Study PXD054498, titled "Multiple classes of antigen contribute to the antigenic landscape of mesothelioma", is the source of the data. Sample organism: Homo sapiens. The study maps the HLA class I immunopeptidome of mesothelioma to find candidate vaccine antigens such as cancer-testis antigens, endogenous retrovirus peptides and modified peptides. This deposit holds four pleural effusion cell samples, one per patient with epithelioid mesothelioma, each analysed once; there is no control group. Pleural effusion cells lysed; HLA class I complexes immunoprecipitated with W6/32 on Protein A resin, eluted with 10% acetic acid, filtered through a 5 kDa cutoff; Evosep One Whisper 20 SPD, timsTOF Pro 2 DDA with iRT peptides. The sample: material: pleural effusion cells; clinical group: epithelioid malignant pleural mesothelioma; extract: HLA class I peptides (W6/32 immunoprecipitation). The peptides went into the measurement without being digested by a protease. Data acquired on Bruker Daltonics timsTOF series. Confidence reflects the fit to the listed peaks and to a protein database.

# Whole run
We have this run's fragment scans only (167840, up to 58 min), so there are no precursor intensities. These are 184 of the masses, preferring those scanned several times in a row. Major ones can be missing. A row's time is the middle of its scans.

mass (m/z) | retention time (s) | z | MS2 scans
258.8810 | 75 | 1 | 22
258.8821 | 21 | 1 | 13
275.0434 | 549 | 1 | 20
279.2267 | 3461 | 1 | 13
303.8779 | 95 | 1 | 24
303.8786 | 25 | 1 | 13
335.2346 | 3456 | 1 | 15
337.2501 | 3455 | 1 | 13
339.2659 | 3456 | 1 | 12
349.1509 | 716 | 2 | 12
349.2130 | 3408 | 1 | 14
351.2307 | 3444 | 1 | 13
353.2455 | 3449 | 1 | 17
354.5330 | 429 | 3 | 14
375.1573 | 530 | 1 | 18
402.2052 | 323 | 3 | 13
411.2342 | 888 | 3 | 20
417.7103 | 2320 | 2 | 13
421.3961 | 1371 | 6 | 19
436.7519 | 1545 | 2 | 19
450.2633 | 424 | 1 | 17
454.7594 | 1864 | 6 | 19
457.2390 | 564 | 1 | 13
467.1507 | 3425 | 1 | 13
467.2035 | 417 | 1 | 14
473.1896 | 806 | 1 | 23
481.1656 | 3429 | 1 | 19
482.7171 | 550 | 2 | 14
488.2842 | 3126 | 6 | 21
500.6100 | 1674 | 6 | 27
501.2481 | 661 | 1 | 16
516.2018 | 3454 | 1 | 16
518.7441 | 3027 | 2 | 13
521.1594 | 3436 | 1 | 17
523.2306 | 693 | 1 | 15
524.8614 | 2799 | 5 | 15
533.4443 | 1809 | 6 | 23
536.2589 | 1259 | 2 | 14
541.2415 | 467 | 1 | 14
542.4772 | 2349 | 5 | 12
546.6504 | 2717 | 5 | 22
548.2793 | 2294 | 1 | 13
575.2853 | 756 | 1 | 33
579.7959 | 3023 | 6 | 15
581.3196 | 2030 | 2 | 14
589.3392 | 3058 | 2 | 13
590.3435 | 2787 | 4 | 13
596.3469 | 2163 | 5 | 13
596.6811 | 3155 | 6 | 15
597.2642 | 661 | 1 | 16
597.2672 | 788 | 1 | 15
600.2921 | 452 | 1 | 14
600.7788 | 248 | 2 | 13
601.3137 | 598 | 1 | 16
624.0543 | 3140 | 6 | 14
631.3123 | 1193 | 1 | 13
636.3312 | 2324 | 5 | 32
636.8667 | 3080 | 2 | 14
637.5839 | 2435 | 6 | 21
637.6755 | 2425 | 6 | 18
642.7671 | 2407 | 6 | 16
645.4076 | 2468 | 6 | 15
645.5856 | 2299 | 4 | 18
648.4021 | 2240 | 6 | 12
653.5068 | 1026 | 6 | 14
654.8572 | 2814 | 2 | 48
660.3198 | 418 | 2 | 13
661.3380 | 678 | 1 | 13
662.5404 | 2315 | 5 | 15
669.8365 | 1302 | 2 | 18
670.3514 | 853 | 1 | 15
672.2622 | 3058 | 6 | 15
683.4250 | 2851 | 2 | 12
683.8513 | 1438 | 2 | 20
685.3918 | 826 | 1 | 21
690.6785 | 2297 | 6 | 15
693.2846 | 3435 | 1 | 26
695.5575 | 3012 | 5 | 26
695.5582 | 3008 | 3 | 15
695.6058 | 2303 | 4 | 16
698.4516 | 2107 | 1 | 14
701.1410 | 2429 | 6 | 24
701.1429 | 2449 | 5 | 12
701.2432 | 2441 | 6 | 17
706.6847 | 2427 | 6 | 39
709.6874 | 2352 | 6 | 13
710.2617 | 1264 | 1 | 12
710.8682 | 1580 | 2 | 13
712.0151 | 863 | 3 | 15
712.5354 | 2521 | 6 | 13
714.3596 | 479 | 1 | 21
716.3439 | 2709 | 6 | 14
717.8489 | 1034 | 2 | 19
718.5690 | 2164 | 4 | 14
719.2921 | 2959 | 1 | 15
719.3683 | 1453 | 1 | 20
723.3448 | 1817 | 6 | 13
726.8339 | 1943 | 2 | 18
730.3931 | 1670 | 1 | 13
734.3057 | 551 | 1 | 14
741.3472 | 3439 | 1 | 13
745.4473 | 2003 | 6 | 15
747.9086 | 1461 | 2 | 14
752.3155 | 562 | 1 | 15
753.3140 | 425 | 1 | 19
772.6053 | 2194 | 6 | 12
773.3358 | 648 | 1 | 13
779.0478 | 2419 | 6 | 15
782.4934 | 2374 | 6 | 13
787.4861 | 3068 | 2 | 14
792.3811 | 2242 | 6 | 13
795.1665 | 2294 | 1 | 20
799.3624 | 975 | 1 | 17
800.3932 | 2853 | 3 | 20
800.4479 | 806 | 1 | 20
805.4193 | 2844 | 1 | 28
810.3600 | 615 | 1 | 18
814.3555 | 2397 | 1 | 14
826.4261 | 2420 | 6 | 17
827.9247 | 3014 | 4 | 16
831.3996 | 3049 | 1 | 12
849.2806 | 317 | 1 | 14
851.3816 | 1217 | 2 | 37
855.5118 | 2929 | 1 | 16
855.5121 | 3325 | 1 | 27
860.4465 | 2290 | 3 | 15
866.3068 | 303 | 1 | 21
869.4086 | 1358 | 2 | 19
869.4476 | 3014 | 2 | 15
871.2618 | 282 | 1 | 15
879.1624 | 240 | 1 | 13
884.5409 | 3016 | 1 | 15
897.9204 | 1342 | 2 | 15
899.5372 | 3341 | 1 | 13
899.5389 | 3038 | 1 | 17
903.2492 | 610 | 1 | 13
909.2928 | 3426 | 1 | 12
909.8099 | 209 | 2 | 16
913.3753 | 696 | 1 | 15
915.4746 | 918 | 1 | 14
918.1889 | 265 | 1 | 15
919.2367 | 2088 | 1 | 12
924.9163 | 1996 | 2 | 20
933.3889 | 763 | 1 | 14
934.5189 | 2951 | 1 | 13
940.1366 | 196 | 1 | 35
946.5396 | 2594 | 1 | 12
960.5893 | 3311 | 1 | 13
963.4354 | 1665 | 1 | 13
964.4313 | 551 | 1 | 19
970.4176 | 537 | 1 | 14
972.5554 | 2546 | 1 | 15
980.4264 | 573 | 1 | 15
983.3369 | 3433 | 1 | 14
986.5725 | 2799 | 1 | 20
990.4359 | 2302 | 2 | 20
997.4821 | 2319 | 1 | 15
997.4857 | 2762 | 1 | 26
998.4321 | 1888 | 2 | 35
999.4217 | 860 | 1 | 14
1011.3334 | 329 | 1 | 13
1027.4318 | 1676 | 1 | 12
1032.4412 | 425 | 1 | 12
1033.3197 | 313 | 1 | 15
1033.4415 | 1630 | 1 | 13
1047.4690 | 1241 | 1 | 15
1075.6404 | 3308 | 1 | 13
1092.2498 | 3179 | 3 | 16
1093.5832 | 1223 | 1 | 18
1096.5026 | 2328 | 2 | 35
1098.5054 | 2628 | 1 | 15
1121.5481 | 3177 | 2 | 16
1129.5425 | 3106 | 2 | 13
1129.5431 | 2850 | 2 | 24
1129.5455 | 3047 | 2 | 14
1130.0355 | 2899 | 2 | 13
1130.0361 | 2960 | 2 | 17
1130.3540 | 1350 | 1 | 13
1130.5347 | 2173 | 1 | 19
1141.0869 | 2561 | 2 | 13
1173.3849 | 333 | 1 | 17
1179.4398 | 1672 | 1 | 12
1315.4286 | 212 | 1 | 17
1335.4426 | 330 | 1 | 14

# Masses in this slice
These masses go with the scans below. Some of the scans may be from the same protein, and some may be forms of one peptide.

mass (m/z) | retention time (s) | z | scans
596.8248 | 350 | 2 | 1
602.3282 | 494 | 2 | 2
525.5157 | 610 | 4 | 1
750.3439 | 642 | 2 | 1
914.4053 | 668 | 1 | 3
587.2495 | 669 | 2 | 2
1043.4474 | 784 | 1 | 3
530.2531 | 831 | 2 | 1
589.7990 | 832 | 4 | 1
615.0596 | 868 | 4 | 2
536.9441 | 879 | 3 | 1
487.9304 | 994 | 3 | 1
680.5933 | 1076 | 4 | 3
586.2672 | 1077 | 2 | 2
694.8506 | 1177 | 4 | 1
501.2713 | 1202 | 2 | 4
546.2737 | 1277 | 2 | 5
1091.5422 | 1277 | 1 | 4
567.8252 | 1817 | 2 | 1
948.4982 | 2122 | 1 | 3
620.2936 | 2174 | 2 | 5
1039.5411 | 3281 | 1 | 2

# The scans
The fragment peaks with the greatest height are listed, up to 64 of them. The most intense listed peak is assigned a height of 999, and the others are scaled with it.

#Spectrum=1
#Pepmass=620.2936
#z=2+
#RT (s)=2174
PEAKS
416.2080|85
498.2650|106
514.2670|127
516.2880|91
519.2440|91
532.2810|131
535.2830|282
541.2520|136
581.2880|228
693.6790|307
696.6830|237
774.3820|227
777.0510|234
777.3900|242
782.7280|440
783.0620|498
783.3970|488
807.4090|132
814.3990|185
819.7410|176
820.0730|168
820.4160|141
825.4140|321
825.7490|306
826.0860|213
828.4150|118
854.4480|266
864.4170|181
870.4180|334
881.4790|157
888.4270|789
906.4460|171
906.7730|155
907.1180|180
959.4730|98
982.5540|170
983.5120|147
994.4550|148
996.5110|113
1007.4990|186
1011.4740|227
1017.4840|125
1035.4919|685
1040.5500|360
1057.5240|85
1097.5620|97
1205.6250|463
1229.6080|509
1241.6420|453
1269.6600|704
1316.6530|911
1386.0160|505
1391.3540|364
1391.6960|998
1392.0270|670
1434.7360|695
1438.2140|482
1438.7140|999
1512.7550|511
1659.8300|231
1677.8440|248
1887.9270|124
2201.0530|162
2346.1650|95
Best candidate: EVFRAGNNFW (confidence 99%)
Marked peaks:
- 514.2670: b4-H2O
- 532.2810: b4
- 774.3820: b7
- 870.4180: b8-H2O
- 888.4270: b8
- 994.4550: y8-NH3
- 1007.4990: a9
- 1011.4740: y8
- 1017.4840: b9-H2O
- 1035.4919: b9

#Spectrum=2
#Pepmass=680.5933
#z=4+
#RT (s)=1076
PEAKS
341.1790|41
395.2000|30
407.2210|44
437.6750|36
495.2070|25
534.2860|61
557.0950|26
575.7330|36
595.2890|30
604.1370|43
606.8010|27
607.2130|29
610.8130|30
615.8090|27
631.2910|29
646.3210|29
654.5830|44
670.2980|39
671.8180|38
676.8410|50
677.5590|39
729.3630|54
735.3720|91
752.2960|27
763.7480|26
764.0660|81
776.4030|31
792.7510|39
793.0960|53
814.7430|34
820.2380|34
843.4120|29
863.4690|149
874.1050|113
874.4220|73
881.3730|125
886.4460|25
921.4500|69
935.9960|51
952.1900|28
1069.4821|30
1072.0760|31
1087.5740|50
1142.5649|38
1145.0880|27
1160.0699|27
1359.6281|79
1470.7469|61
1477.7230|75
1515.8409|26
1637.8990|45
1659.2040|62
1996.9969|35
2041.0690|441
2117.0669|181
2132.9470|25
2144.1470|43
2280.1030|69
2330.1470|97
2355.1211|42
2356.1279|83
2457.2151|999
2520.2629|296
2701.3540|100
Best candidate: VYTGLSTRNQETYETLKHEKPPQ (confidence 90%)
Marked peaks:
- 341.1790: y3
- 395.2000: internal-KHE
- 495.2070: internal-TYET
- 534.2860: b5
- 676.8410: y11-NH3^2+
- 729.3630: y18^3+
- 735.3720: y6
- 863.4690: y7
- 874.1050: y22^3+
- 921.4500: y15^2+
- 1470.7469: y12
- 2356.1279: y20
- 2457.2151: y21

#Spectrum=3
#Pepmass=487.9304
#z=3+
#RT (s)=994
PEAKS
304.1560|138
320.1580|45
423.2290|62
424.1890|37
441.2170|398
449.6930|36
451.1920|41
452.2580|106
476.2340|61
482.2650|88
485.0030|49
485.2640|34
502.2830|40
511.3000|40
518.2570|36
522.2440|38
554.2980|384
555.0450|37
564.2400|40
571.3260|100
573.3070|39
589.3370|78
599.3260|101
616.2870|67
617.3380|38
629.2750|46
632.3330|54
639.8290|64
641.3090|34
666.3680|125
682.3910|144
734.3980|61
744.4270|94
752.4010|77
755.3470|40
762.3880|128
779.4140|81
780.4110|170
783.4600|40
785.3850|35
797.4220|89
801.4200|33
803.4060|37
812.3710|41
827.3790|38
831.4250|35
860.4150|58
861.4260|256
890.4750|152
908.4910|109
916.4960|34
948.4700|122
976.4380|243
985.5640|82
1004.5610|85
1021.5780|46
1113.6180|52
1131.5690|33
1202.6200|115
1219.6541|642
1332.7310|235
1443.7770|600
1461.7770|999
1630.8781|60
Best candidate: EIARFYKLHER (confidence 99%)
Marked peaks:
- 304.1560: y2
- 423.2290: y6^2+
- 424.1890: y3-NH3
- 441.2170: y3
- 452.2580: b4-H2O
- 482.2650: precursor-NH3^3+
- 502.2830: b8-H2O^2+
- 511.3000: b8^2+
- 554.2980: y4
- 589.3370: a5
- 599.3260: b5-H2O
- 617.3380: b5
- 682.3910: y5
- 752.4010: a6
- 762.3880: b6-H2O
- 780.4110: b6
- 890.4750: b7-H2O
- 908.4910: b7
- 1004.5610: b8-NH3
- 1021.5780: b8
- 1131.5690: y8-NH3
- 1202.6200: y9-NH3
- 1219.6541: y9
- 1332.7310: y10
- 1461.7770: precursor

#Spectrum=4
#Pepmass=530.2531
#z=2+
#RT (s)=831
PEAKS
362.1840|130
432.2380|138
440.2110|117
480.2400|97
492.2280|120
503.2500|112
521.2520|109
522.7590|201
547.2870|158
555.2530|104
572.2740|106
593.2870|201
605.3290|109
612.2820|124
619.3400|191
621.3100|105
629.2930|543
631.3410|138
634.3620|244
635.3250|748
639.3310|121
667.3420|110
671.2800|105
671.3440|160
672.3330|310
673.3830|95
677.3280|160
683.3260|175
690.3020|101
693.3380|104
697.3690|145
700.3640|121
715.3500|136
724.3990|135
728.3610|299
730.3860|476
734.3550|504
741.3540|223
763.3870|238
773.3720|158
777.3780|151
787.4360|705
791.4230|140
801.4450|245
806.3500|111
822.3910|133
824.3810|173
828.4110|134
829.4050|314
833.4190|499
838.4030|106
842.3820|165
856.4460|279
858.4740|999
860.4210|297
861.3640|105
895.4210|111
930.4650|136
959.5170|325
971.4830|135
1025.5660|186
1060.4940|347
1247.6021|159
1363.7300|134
Best candidate: unidentified

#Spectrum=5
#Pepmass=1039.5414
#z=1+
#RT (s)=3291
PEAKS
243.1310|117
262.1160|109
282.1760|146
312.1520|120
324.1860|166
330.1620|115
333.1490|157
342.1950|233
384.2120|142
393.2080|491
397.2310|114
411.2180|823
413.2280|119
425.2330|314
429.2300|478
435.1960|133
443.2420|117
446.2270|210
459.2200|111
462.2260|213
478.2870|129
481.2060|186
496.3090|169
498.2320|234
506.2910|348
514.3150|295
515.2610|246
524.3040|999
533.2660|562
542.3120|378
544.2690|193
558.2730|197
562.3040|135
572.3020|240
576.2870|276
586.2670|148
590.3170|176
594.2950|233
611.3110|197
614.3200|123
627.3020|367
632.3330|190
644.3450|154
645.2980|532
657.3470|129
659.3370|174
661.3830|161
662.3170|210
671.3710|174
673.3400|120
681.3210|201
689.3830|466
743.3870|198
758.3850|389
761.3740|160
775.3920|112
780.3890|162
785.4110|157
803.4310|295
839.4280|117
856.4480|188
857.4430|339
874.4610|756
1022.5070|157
Best candidate: EIVSLFNAF (confidence 99%)
Marked peaks:
- 243.1310: b2
- 262.1160: internal-FN
- 333.1490: y3-H2O
- 342.1950: b3
- 411.2180: b4-H2O
- 429.2300: b4
- 462.2260: internal-SLFN
- 481.2060: y4-NH3
- 498.2320: y4
- 514.3150: a5
- 524.3040: b5-H2O
- 542.3120: b5
- 594.2950: y5-NH3
- 611.3110: y5
- 661.3830: a6
- 671.3710: b6-H2O
- 681.3210: y6-NH3
- 689.3830: b6
- 780.3890: y7-NH3
- 785.4110: b7-H2O
- 803.4310: b7
- 856.4480: b8-H2O
- 857.4430: b8-NH3
- 874.4610: b8
- 1022.5070: precursor-NH3

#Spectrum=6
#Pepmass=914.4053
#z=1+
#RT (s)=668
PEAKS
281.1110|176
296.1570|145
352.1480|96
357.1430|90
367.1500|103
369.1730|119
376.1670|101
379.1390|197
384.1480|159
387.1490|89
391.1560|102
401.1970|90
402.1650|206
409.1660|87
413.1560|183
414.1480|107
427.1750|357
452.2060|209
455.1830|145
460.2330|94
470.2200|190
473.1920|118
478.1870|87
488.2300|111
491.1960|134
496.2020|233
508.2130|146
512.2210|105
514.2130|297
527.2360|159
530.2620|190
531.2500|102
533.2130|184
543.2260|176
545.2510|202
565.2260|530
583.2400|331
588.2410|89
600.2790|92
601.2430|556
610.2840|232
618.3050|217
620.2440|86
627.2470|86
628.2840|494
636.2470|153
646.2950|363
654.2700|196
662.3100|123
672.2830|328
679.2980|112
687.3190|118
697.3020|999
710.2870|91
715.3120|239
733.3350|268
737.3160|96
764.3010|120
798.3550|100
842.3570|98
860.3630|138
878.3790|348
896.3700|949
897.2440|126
Best candidate: EIASSGTSY (confidence 99%)
Marked peaks:
- 352.1480: y3-H2O
- 401.1970: b4
- 409.1660: y4-H2O
- 427.1750: y4
- 460.2330: a5
- 470.2200: b5-H2O
- 488.2300: b5
- 496.2020: y5-H2O
- 514.2130: y5
- 527.2360: b6-H2O
- 545.2510: b6
- 583.2400: y6-H2O
- 601.2430: y6
- 618.3050: a7
- 628.2840: b7-H2O
- 646.2950: b7
- 654.2700: y7-H2O
- 672.2830: y7
- 715.3120: b8-H2O
- 733.3350: b8
- 896.3700: precursor-H2O
Another precursor seems to contribute: DTPGHGSGW (1+), giving b5 508.2130, y5 543.2260, b6 565.2260, y7 697.3020, y8 798.3550

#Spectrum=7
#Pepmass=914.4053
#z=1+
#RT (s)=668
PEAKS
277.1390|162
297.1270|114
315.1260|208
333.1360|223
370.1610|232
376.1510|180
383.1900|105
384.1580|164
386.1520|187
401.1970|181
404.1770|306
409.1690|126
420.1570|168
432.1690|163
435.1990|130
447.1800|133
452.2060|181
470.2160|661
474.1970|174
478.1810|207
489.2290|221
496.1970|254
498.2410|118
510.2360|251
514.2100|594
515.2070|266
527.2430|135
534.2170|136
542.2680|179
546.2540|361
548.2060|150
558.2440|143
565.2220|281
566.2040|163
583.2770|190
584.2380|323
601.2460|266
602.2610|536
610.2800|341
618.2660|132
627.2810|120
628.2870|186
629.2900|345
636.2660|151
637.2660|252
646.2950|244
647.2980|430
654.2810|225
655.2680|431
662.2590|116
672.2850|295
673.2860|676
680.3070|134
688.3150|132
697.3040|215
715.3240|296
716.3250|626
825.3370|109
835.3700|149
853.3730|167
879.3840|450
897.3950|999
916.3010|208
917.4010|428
The same precursor as scan 6 and at about the same time. The peaks in common include that scan's b4, b7, y5, y6 and y7.
Best candidate: EIASSGTSY (confidence 99%)
Marked peaks:
- 333.1360: internal-SSGT
- 370.1610: y3
- 383.1900: b4-H2O
- 401.1970: b4
- 409.1690: y4-H2O
- 470.2160: b5-H2O
- 496.1970: y5-H2O
- 514.2100: y5
- 515.2070: y5 13C
- 527.2430: b6-H2O
- 601.2460: y6
- 628.2870: b7-H2O
- 646.2950: b7
- 654.2810: y7-H2O
- 672.2850: y7
- 715.3240: b8-H2O
- 897.3950: precursor-NH3

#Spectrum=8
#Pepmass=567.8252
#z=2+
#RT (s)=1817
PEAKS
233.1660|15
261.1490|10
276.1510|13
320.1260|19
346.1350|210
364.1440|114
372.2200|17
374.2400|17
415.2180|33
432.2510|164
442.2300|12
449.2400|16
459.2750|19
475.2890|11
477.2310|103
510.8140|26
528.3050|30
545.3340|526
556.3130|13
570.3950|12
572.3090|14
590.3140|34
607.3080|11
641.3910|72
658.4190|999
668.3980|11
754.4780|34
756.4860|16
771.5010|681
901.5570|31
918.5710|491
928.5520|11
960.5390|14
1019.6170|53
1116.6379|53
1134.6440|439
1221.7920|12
Best candidate: DTFLLIKER (confidence 99%)
Marked peaks:
- 346.1350: b3-H2O
- 364.1440: b3
- 374.2400: internal-FLL
- 432.2510: y3
- 449.2400: a4
- 475.2890: internal-TFLL
- 477.2310: b4
- 528.3050: y4-NH3
- 545.3340: y4
- 572.3090: b5-H2O
- 590.3140: b5
- 641.3910: y5-NH3
- 658.4190: y5
- 754.4780: y6-NH3
- 771.5010: y6
- 918.5710: y7
- 960.5390: b8
- 1019.6170: y8
- 1134.6440: precursor

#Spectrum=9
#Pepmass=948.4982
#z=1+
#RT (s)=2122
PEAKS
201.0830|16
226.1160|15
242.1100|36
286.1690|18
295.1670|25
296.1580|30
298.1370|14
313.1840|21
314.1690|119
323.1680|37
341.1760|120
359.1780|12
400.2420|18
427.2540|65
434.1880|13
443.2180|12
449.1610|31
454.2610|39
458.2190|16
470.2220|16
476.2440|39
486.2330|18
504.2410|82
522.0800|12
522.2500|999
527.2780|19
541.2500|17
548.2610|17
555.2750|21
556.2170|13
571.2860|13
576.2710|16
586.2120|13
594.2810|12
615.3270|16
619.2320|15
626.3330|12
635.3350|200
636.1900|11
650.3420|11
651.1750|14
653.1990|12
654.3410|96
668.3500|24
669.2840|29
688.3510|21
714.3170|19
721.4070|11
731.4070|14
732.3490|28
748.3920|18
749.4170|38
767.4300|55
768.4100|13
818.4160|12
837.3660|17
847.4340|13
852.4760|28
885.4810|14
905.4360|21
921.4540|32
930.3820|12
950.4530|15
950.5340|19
Best candidate: EAIIPGSVY (confidence 99%)
Marked peaks:
- 201.0830: b2
- 242.1100: internal-PGS
- 286.1690: a3
- 314.1690: b3
- 341.1760: internal-PGSV
- 427.2540: b4
- 504.2410: y5-H2O
- 522.2500: y5
- 635.3350: y6
- 650.3420: b7-H2O
- 668.3500: b7
- 749.4170: b8-H2O
- 767.4300: b8

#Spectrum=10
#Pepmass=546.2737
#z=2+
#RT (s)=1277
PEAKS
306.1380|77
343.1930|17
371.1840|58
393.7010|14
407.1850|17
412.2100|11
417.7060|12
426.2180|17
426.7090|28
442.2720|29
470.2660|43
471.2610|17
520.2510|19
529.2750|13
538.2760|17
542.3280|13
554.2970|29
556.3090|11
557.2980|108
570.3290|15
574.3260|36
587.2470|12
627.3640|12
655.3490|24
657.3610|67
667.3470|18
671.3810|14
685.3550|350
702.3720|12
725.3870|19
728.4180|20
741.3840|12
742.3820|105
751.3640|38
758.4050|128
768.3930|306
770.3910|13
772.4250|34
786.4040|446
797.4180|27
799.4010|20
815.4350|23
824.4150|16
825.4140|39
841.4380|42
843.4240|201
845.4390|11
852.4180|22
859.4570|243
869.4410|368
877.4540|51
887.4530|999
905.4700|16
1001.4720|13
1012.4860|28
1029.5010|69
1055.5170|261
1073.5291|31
Best candidate: DVRVSQTTW (confidence 99%)
Marked peaks:
- 306.1380: y2
- 343.1930: b6^2+
- 393.7010: b7^2+
- 407.1850: y3
- 442.2720: a4
- 470.2660: b4
- 471.2610: internal-RVSQ
- 557.2980: b5
- 657.3610: a6
- 667.3470: b6-H2O
- 685.3550: b6
- 758.4050: a7
- 768.3930: b7-H2O
- 786.4040: b7
- 859.4570: y7-H2O
- 869.4410: b8-H2O
- 877.4540: y7
- 887.4530: b8

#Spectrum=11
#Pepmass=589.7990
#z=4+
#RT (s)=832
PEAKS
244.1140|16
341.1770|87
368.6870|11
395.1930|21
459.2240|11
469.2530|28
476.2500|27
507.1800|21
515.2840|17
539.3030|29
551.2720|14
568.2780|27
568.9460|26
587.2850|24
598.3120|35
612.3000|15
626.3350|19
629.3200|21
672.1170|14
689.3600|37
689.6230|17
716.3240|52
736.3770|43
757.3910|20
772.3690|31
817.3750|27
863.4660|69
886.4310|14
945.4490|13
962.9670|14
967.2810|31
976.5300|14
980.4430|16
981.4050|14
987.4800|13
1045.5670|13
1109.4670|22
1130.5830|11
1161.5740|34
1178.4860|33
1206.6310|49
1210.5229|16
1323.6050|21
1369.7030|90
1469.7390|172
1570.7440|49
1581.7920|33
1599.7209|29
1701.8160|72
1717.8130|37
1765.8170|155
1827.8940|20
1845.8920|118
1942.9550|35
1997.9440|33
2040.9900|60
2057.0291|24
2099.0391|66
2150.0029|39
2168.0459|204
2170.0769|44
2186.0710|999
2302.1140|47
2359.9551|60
Best candidate: GLSTRNQETYETLKHEKPPQ (confidence 99%)
Marked peaks:
- 341.1770: y3
- 459.2240: internal-STRN
- 515.2840: b5
- 539.3030: y9^2+
- 598.3120: y5
- 612.3000: b6-NH3
- 629.3200: b6
- 757.3910: b7
- 863.4660: y7
- 886.4310: b8
- 976.5300: y8
- 987.4800: b9
- 1206.6310: y10
- 1369.7030: y11
- 1581.7920: y13-H2O
- 2099.0391: y17
- 2168.0459: y18-H2O
- 2186.0710: y18

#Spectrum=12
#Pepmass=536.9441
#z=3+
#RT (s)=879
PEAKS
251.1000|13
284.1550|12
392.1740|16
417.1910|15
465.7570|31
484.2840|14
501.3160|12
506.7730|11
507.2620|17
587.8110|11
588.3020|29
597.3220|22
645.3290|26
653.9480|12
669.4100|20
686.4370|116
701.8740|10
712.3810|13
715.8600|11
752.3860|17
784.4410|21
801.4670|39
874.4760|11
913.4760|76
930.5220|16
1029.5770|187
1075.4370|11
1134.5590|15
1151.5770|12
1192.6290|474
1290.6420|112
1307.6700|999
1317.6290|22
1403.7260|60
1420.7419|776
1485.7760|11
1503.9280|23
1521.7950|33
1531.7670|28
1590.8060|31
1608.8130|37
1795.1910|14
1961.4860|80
Best candidate: STIDYVEDGKGIRR (confidence 99%)
Marked peaks:
- 284.1550: b3-H2O
- 392.1740: internal-IDY
- 417.1910: b4
- 465.7570: y8^2+
- 501.3160: y4
- 506.7730: y9-NH3^2+
- 587.8110: y10-H2O^2+
- 588.3020: y10-NH3^2+
- 645.3290: y11-H2O^2+
- 669.4100: y6-NH3
- 686.4370: y6
- 701.8740: y12-H2O^2+
- 752.3860: y13-H2O^2+
- 784.4410: y7-NH3
- 801.4670: y7
- 913.4760: y8-NH3
- 930.5220: y8
- 1029.5770: y9
- 1192.6290: y10
- 1290.6420: y11-NH3
- 1307.6700: y11
- 1403.7260: y12-NH3
- 1420.7419: y12
- 1521.7950: y13
- 1608.8130: precursor

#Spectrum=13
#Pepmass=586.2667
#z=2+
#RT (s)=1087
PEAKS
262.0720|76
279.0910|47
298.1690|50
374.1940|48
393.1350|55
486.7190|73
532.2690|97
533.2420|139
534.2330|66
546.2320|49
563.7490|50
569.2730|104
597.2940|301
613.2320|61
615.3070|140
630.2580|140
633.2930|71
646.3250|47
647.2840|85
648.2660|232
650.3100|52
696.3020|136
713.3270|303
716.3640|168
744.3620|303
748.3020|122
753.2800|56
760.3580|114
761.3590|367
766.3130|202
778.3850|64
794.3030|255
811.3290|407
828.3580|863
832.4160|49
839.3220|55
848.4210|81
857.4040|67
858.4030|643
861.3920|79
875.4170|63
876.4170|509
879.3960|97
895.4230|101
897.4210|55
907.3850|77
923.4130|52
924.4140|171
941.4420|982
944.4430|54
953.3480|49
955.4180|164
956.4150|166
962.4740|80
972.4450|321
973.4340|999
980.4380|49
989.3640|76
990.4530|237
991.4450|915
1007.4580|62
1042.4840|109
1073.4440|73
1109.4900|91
Best candidate: ETIDRFNNY (confidence 99%)
Marked peaks:
- 279.0910: y2-NH3
- 393.1350: y3-NH3
- 486.7190: b8-H2O^2+
- 533.2420: internal-DRFN
- 597.2940: b5-H2O
- 615.3070: b5
- 696.3020: y5-NH3
- 713.3270: y5
- 744.3620: b6-H2O
- 811.3290: y6-NH3
- 828.3580: y6
- 848.4210: a7
- 858.4030: b7-H2O
- 876.4170: b7
- 924.4140: y7-NH3
- 941.4420: y7
- 962.4740: a8
- 972.4450: b8-H2O
- 973.4340: b8-NH3
- 990.4530: b8
- 1042.4840: y8

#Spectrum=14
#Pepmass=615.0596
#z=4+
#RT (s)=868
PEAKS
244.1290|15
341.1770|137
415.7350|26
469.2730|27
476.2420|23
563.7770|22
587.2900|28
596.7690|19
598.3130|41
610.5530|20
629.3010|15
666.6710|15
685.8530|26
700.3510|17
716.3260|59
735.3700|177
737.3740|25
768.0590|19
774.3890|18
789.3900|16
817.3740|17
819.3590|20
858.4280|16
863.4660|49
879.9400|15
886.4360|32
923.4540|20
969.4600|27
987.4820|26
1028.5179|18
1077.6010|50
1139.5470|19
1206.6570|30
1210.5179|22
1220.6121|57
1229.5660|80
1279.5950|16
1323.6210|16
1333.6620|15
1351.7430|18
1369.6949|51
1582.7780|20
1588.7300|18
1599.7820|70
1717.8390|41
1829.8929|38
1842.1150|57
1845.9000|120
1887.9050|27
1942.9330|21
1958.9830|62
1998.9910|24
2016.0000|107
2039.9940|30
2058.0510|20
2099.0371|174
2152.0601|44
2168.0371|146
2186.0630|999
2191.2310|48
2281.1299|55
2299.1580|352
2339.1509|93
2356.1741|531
Compared with scan 11, the neutral mass is about 101.04 Da heavier. Shared peaks include scan 11's y3, y5, y7, y10, y11, y17 and y18. Shifted by that mass: scan 11's b7 to 858.4280 (b8 here), b8 to 987.4820 (b9 here).
Best candidate: TGLSTRNQETYETLKHEKPPQ (confidence 99%)
Marked peaks:
- 244.1290: y2
- 341.1770: y3
- 469.2730: y4
- 598.3130: y5
- 610.5530: precursor-H2O^4+
- 666.6710: y16^3+
- 700.3510: y17^3+
- 735.3700: y6
- 858.4280: b8
- 863.4660: y7
- 969.4600: b9-H2O
- 987.4820: b9
- 1077.6010: y9
- 1206.6570: y10
- 1369.6949: y11
- 1582.7780: y13-NH3
- 1599.7820: y13
- 2099.0371: y17
- 2168.0371: y18-H2O
- 2186.0630: y18
- 2281.1299: y19-H2O
- 2299.1580: y19
- 2339.1509: y20-NH3
- 2356.1741: y20

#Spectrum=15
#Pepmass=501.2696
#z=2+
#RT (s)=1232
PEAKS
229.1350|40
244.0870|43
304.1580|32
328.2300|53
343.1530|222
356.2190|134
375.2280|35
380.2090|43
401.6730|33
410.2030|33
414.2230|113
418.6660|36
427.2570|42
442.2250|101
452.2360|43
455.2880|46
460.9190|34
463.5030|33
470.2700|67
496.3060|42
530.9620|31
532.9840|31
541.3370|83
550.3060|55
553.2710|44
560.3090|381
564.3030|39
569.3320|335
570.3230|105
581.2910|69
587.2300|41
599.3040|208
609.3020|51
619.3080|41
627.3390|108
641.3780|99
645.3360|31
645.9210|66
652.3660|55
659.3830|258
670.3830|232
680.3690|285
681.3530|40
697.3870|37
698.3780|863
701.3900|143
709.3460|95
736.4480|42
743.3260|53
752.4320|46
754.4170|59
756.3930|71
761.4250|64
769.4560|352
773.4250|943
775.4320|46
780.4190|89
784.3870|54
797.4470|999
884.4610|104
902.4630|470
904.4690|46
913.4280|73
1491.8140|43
Best candidate: VENVKGAVW (confidence 99%)
Marked peaks:
- 244.0870: internal-EN
- 304.1580: y2
- 343.1530: b3
- 442.2250: b4
- 560.3090: y5
- 570.3230: b5
- 627.3390: b6
- 659.3830: y6
- 670.3830: a7
- 680.3690: b7-H2O
- 681.3530: b7-NH3
- 698.3780: b7
- 756.3930: y7-NH3
- 769.4560: a8
- 773.4250: y7
- 780.4190: b8-NH3
- 797.4470: b8
- 884.4610: y8-H2O
- 902.4630: y8

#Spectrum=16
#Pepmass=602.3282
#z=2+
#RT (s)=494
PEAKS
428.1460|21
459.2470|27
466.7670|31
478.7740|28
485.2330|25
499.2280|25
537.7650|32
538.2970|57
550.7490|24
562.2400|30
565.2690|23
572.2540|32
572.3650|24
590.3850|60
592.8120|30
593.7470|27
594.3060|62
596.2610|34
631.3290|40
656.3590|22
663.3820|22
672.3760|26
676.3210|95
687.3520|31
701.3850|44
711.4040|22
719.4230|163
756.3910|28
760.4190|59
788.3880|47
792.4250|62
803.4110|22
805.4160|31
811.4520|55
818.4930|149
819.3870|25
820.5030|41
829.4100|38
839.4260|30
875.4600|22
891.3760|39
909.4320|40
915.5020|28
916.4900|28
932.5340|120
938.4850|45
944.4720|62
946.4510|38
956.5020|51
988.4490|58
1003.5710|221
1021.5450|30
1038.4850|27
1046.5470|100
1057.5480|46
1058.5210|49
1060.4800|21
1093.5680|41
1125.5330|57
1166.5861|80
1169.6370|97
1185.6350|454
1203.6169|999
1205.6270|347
Best candidate: EAANVEKITTK (confidence 99%)
Marked peaks:
- 466.7670: y8^2+
- 485.2330: b5
- 590.3850: y5
- 596.2610: b6-H2O
- 719.4230: y6
- 818.4930: y7
- 915.5020: y8-NH3
- 916.4900: y8-NH3 13C
- 932.5340: y8
- 938.4850: b9-H2O
- 956.5020: b9
- 1003.5710: y9
- 1057.5480: b10

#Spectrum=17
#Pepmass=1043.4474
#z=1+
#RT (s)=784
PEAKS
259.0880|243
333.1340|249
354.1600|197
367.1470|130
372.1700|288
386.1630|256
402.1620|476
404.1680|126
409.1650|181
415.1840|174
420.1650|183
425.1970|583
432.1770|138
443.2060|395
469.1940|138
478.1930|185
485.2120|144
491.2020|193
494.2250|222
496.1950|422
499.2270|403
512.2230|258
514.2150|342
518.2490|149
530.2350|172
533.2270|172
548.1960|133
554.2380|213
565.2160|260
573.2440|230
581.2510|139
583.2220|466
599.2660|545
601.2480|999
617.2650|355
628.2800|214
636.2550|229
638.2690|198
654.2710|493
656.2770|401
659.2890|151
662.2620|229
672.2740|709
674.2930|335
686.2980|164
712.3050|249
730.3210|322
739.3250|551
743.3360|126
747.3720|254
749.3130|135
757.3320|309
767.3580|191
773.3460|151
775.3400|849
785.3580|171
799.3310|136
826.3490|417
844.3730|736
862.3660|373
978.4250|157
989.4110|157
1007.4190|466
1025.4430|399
Compared with scan 6, this peptide measures about 129.04 Da heavier. Shared peaks include that scan's y5, y6 and y7. Moved by the same mass: scan 6's b4 to 530.2350 (b5 here), b5 to 617.2650 (b6 here), b6 to 674.2930 (b7 here), b7 to 775.3400 (b8 here), b8 to 862.3660 (b9 here).
Best candidate: EEIASSGTSY (confidence 99%)
Marked peaks:
- 259.0880: b2
- 333.1340: internal-SSGT
- 372.1700: b3
- 409.1650: y4-H2O
- 443.2060: b4
- 496.1950: y5-H2O
- 512.2230: b5-H2O
- 514.2150: y5
- 530.2350: b5
- 583.2220: y6-H2O
- 599.2660: b6-H2O
- 601.2480: y6
- 617.2650: b6
- 654.2710: y7-H2O
- 656.2770: b7-H2O
- 672.2740: y7
- 674.2930: b7
- 757.3320: b8-H2O
- 767.3580: y8-H2O
- 775.3400: b8
- 785.3580: y8
- 844.3730: b9-H2O
- 862.3660: b9
- 1025.4430: precursor-H2O

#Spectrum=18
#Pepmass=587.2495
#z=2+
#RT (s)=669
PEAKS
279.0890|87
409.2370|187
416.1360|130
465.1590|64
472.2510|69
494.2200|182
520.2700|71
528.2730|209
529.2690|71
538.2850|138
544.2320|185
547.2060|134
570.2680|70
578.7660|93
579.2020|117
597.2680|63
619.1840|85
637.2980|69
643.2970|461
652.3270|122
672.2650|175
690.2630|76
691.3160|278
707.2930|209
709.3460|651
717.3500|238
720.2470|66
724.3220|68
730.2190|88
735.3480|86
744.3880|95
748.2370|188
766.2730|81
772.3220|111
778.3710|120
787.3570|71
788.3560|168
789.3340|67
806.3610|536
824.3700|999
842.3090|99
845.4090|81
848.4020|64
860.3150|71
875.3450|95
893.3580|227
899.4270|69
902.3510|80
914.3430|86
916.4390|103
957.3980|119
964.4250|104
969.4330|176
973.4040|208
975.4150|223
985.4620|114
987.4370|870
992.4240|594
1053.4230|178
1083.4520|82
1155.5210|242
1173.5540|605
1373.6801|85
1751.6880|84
Best candidate: GEYDGNEKVY (confidence 99%)
Marked peaks:
- 409.2370: y3
- 416.1360: internal-DGNE
- 465.1590: b4
- 494.2200: y8^2+
- 520.2700: y4-H2O
- 538.2850: y4
- 652.3270: y5
- 709.3460: y6
- 748.2370: b7-NH3
- 806.3610: y7-H2O
- 824.3700: y7
- 875.3450: b8-H2O
- 893.3580: b8
- 964.4250: a9
- 969.4330: y8-H2O
- 987.4370: y8
- 992.4240: b9

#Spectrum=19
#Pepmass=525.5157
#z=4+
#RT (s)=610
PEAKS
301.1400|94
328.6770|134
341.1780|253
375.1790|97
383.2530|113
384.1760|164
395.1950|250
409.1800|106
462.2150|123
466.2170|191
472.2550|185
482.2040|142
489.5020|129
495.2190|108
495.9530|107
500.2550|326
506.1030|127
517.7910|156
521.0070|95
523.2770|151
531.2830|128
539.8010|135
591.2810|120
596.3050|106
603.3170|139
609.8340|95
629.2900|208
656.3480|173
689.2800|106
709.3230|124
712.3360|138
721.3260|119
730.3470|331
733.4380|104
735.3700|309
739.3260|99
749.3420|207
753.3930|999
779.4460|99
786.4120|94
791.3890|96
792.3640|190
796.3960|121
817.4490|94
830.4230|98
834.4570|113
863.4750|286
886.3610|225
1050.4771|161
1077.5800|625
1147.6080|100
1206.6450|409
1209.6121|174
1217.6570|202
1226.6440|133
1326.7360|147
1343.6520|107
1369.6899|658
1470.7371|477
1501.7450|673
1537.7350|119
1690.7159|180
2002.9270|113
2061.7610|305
Compared with scan 11, this peptide measures about 257.13 Da lighter. Recurring here: that scan's y3, y7, y10 and y11. Moved by the same mass: that scan's b7 to 500.2550 (b4 here), b8 to 629.2900 (b5 here), b9 to 730.3470 (b6 here).
Best candidate: TRNQETYETLKHEKPPQ (confidence 99%)
Marked peaks:
- 341.1780: y3
- 395.1950: internal-KHE
- 472.2550: a4
- 500.2550: b4
- 521.0070: precursor-H2O^4+
- 629.2900: b5
- 712.3360: b6-H2O
- 730.3470: b6
- 735.3700: y6
- 791.3890: y13-H2O^2+
- 863.4750: y7
- 1077.5800: y9
- 1206.6450: y10
- 1369.6899: y11
- 1470.7371: y12
- 1501.7450: b12

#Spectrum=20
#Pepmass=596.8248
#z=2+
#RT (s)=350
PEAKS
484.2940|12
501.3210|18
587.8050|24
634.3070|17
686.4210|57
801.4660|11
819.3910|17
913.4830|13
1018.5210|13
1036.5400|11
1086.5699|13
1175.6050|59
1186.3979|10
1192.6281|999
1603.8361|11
Relative to scan 12, this peptide measures about 416.18 Da lighter. Recurring here: that scan's y4, y6 and y7.
Best candidate: YVEDGKGIRR (confidence 90%)
Marked peaks:
- 484.2940: y4-NH3
- 501.3210: y4
- 587.8050: precursor-H2O^2+
- 686.4210: y6
- 801.4660: y7
- 913.4830: y8-NH3
- 1018.5210: b9
- 1192.6281: precursor

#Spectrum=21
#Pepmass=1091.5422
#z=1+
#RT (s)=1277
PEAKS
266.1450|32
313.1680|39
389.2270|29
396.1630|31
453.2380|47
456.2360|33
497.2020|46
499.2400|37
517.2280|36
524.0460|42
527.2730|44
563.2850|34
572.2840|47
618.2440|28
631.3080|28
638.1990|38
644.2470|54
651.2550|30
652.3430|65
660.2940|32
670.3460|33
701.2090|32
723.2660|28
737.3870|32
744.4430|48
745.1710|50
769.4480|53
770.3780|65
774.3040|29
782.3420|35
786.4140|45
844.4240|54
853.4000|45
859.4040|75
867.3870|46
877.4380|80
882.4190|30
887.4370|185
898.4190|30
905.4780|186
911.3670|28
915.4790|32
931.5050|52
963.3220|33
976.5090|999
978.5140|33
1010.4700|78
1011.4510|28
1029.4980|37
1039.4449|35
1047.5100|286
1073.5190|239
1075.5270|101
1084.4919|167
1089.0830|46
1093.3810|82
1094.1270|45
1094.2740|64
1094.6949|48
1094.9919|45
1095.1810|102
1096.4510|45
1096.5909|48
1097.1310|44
Same neutral mass as scan 10, at another charge and at about the same time. Recurring here: that scan's b7, b8 and y7.
Best candidate: DVRVSQTTW (confidence 95%)
Marked peaks:
- 453.2380: b4-NH3
- 517.2280: y4-H2O
- 786.4140: b7
- 877.4380: y7
- 887.4370: b8
- 976.5090: y8
- 1073.5190: precursor-H2O

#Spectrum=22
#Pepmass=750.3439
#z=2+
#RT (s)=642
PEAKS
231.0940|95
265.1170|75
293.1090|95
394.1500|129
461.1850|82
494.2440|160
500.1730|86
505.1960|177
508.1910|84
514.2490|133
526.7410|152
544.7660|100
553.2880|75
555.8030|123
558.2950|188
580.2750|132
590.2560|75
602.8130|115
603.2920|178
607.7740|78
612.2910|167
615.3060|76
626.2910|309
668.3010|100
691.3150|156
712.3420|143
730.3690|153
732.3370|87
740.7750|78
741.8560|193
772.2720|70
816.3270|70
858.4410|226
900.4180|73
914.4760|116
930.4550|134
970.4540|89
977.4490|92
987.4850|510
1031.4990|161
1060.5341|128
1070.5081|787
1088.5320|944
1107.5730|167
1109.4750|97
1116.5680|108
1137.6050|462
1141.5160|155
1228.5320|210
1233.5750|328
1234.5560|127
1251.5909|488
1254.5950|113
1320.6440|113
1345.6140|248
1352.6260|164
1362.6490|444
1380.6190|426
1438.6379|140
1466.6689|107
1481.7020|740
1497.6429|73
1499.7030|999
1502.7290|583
Relative to scan 14, the neutral mass is about 957.54 Da lighter. Recurring here: scan 14's b8 and b9. Moved by the same mass: scan 14's y17 to 1141.5160 (y9 here), y18 to 1228.5320 (y10 here).
Best candidate: TGLSTRNQETYET (confidence 99%)
Marked peaks:
- 231.0940: y2-H2O
- 265.1170: internal-TY
- 293.1090: internal-YE
- 394.1500: y3-H2O
- 494.2440: b9^2+
- 544.7660: b10^2+
- 626.2910: b11^2+
- 691.3150: y12-NH3^2+
- 730.3690: b7
- 741.8560: precursor-NH3^2+
- 858.4410: b8
- 970.4540: b9-NH3
- 987.4850: b9
- 1060.5341: a10
- 1070.5081: b10-H2O
- 1088.5320: b10
- 1141.5160: y9
- 1228.5320: y10
- 1233.5750: b11-H2O
- 1234.5560: b11-NH3
- 1251.5909: b11
- 1352.6260: a12
- 1362.6490: b12-H2O
- 1380.6190: b12
- 1499.7030: precursor

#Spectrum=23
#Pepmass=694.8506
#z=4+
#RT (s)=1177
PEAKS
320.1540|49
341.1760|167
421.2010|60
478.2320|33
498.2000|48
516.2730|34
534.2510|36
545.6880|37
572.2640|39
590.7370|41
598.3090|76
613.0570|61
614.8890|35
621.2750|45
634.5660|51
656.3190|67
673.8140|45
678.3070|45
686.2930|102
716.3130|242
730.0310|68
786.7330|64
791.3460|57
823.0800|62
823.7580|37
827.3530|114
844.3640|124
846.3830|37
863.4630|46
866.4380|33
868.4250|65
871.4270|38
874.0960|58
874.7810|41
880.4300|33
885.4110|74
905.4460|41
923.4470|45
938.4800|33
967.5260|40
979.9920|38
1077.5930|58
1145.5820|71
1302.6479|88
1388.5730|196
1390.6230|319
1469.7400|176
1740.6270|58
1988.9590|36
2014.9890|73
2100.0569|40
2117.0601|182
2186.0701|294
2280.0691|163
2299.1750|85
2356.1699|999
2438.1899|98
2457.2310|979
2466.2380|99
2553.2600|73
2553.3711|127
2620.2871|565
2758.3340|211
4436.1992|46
Against scan 2, the neutral mass is about 57.03 Da heavier. The peaks in common include scan 2's y3, y7, y20, y21 and y22^3+.
Best candidate: GVYTGLSTRNQETYETLKHEKPPQ (confidence 90%)
Marked peaks:
- 320.1540: b3
- 341.1760: y3
- 421.2010: b4
- 478.2320: b5
- 516.2730: b10-H2O^2+
- 598.3090: y5
- 863.4630: y7
- 874.0960: y22^3+
- 1077.5930: y9
- 1145.5820: b20-H2O^2+
- 1390.6230: b13-NH3
- 2186.0701: y18
- 2299.1750: y19
- 2356.1699: y20
- 2457.2310: y21
- 2620.2871: y22

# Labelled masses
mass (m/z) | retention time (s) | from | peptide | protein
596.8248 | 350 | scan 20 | YVEDGKGIRR | FRMD8
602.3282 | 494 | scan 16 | EAANVEKITTK | UPF1
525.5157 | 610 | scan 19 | TRNQETYETLKHEKPPQ | FCER1G
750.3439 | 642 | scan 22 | TGLSTRNQETYET | FCER1G
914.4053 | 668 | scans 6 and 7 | EIASSGTSY | UPF1
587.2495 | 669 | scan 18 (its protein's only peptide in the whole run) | GEYDGNEKVY | MIER3 (rests on one peptide)
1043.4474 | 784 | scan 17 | EEIASSGTSY | UPF1
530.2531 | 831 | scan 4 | no label | -
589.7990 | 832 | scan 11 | GLSTRNQETYETLKHEKPPQ | FCER1G
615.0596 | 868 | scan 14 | TGLSTRNQETYETLKHEKPPQ | FCER1G
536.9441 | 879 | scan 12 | STIDYVEDGKGIRR | FRMD8
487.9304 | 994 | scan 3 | EIARFYKLHER | CORO1A (or a close relative)
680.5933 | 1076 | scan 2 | VYTGLSTRNQETYETLKHEKPPQ | FCER1G
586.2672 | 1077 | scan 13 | ETIDRFNNY | ERO1A
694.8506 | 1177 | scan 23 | GVYTGLSTRNQETYETLKHEKPPQ | FCER1G
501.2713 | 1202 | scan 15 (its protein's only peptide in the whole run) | VENVKGAVW | FOXP4 (or a close relative) (rests on one peptide)
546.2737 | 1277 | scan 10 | DVRVSQTTW | CORO1A
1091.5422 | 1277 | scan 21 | DVRVSQTTW | CORO1A
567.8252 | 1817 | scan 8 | DTFLLIKER | LILRB4
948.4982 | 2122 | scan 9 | EAIIPGSVY | UPF1
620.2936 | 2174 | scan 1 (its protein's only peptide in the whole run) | EVFRAGNNFW | AQP9 (rests on one peptide)
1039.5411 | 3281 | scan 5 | EIVSLFNAF | ERO1A

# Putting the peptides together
- Scans 2, 11, 14, 19, 22 and 23: 6 peptides of High affinity immunoglobulin epsilon receptor subunit gamma (FCER1G, P30273). These scans cover residues 63-86 of its 86 residues.
- Scans 3, 10 and 21: 2 peptides of Coronin-1A (CORO1A, P31146). These scans cover residues 27-35 and 333-343 of its 461 residues. 1 of the peptides could also come from a close relative.
- Scans 5 and 13: 2 peptides of ERO1-like protein alpha (ERO1A, Q96HE7). These scans cover residues 51-59 and 439-447 of its 468 residues.
- Scans 6, 7, 9, 16 and 17: 4 peptides of Regulator of nonsense transcripts 1 (UPF1, Q92900). These scans cover residues 766-775, 780-790 and 950-958 of its 1129 residues.
- Scans 12 and 20: 2 peptides of FERM domain-containing protein 8 (FRMD8, Q9BZ67). These scans cover residues 418-431 of its 464 residues.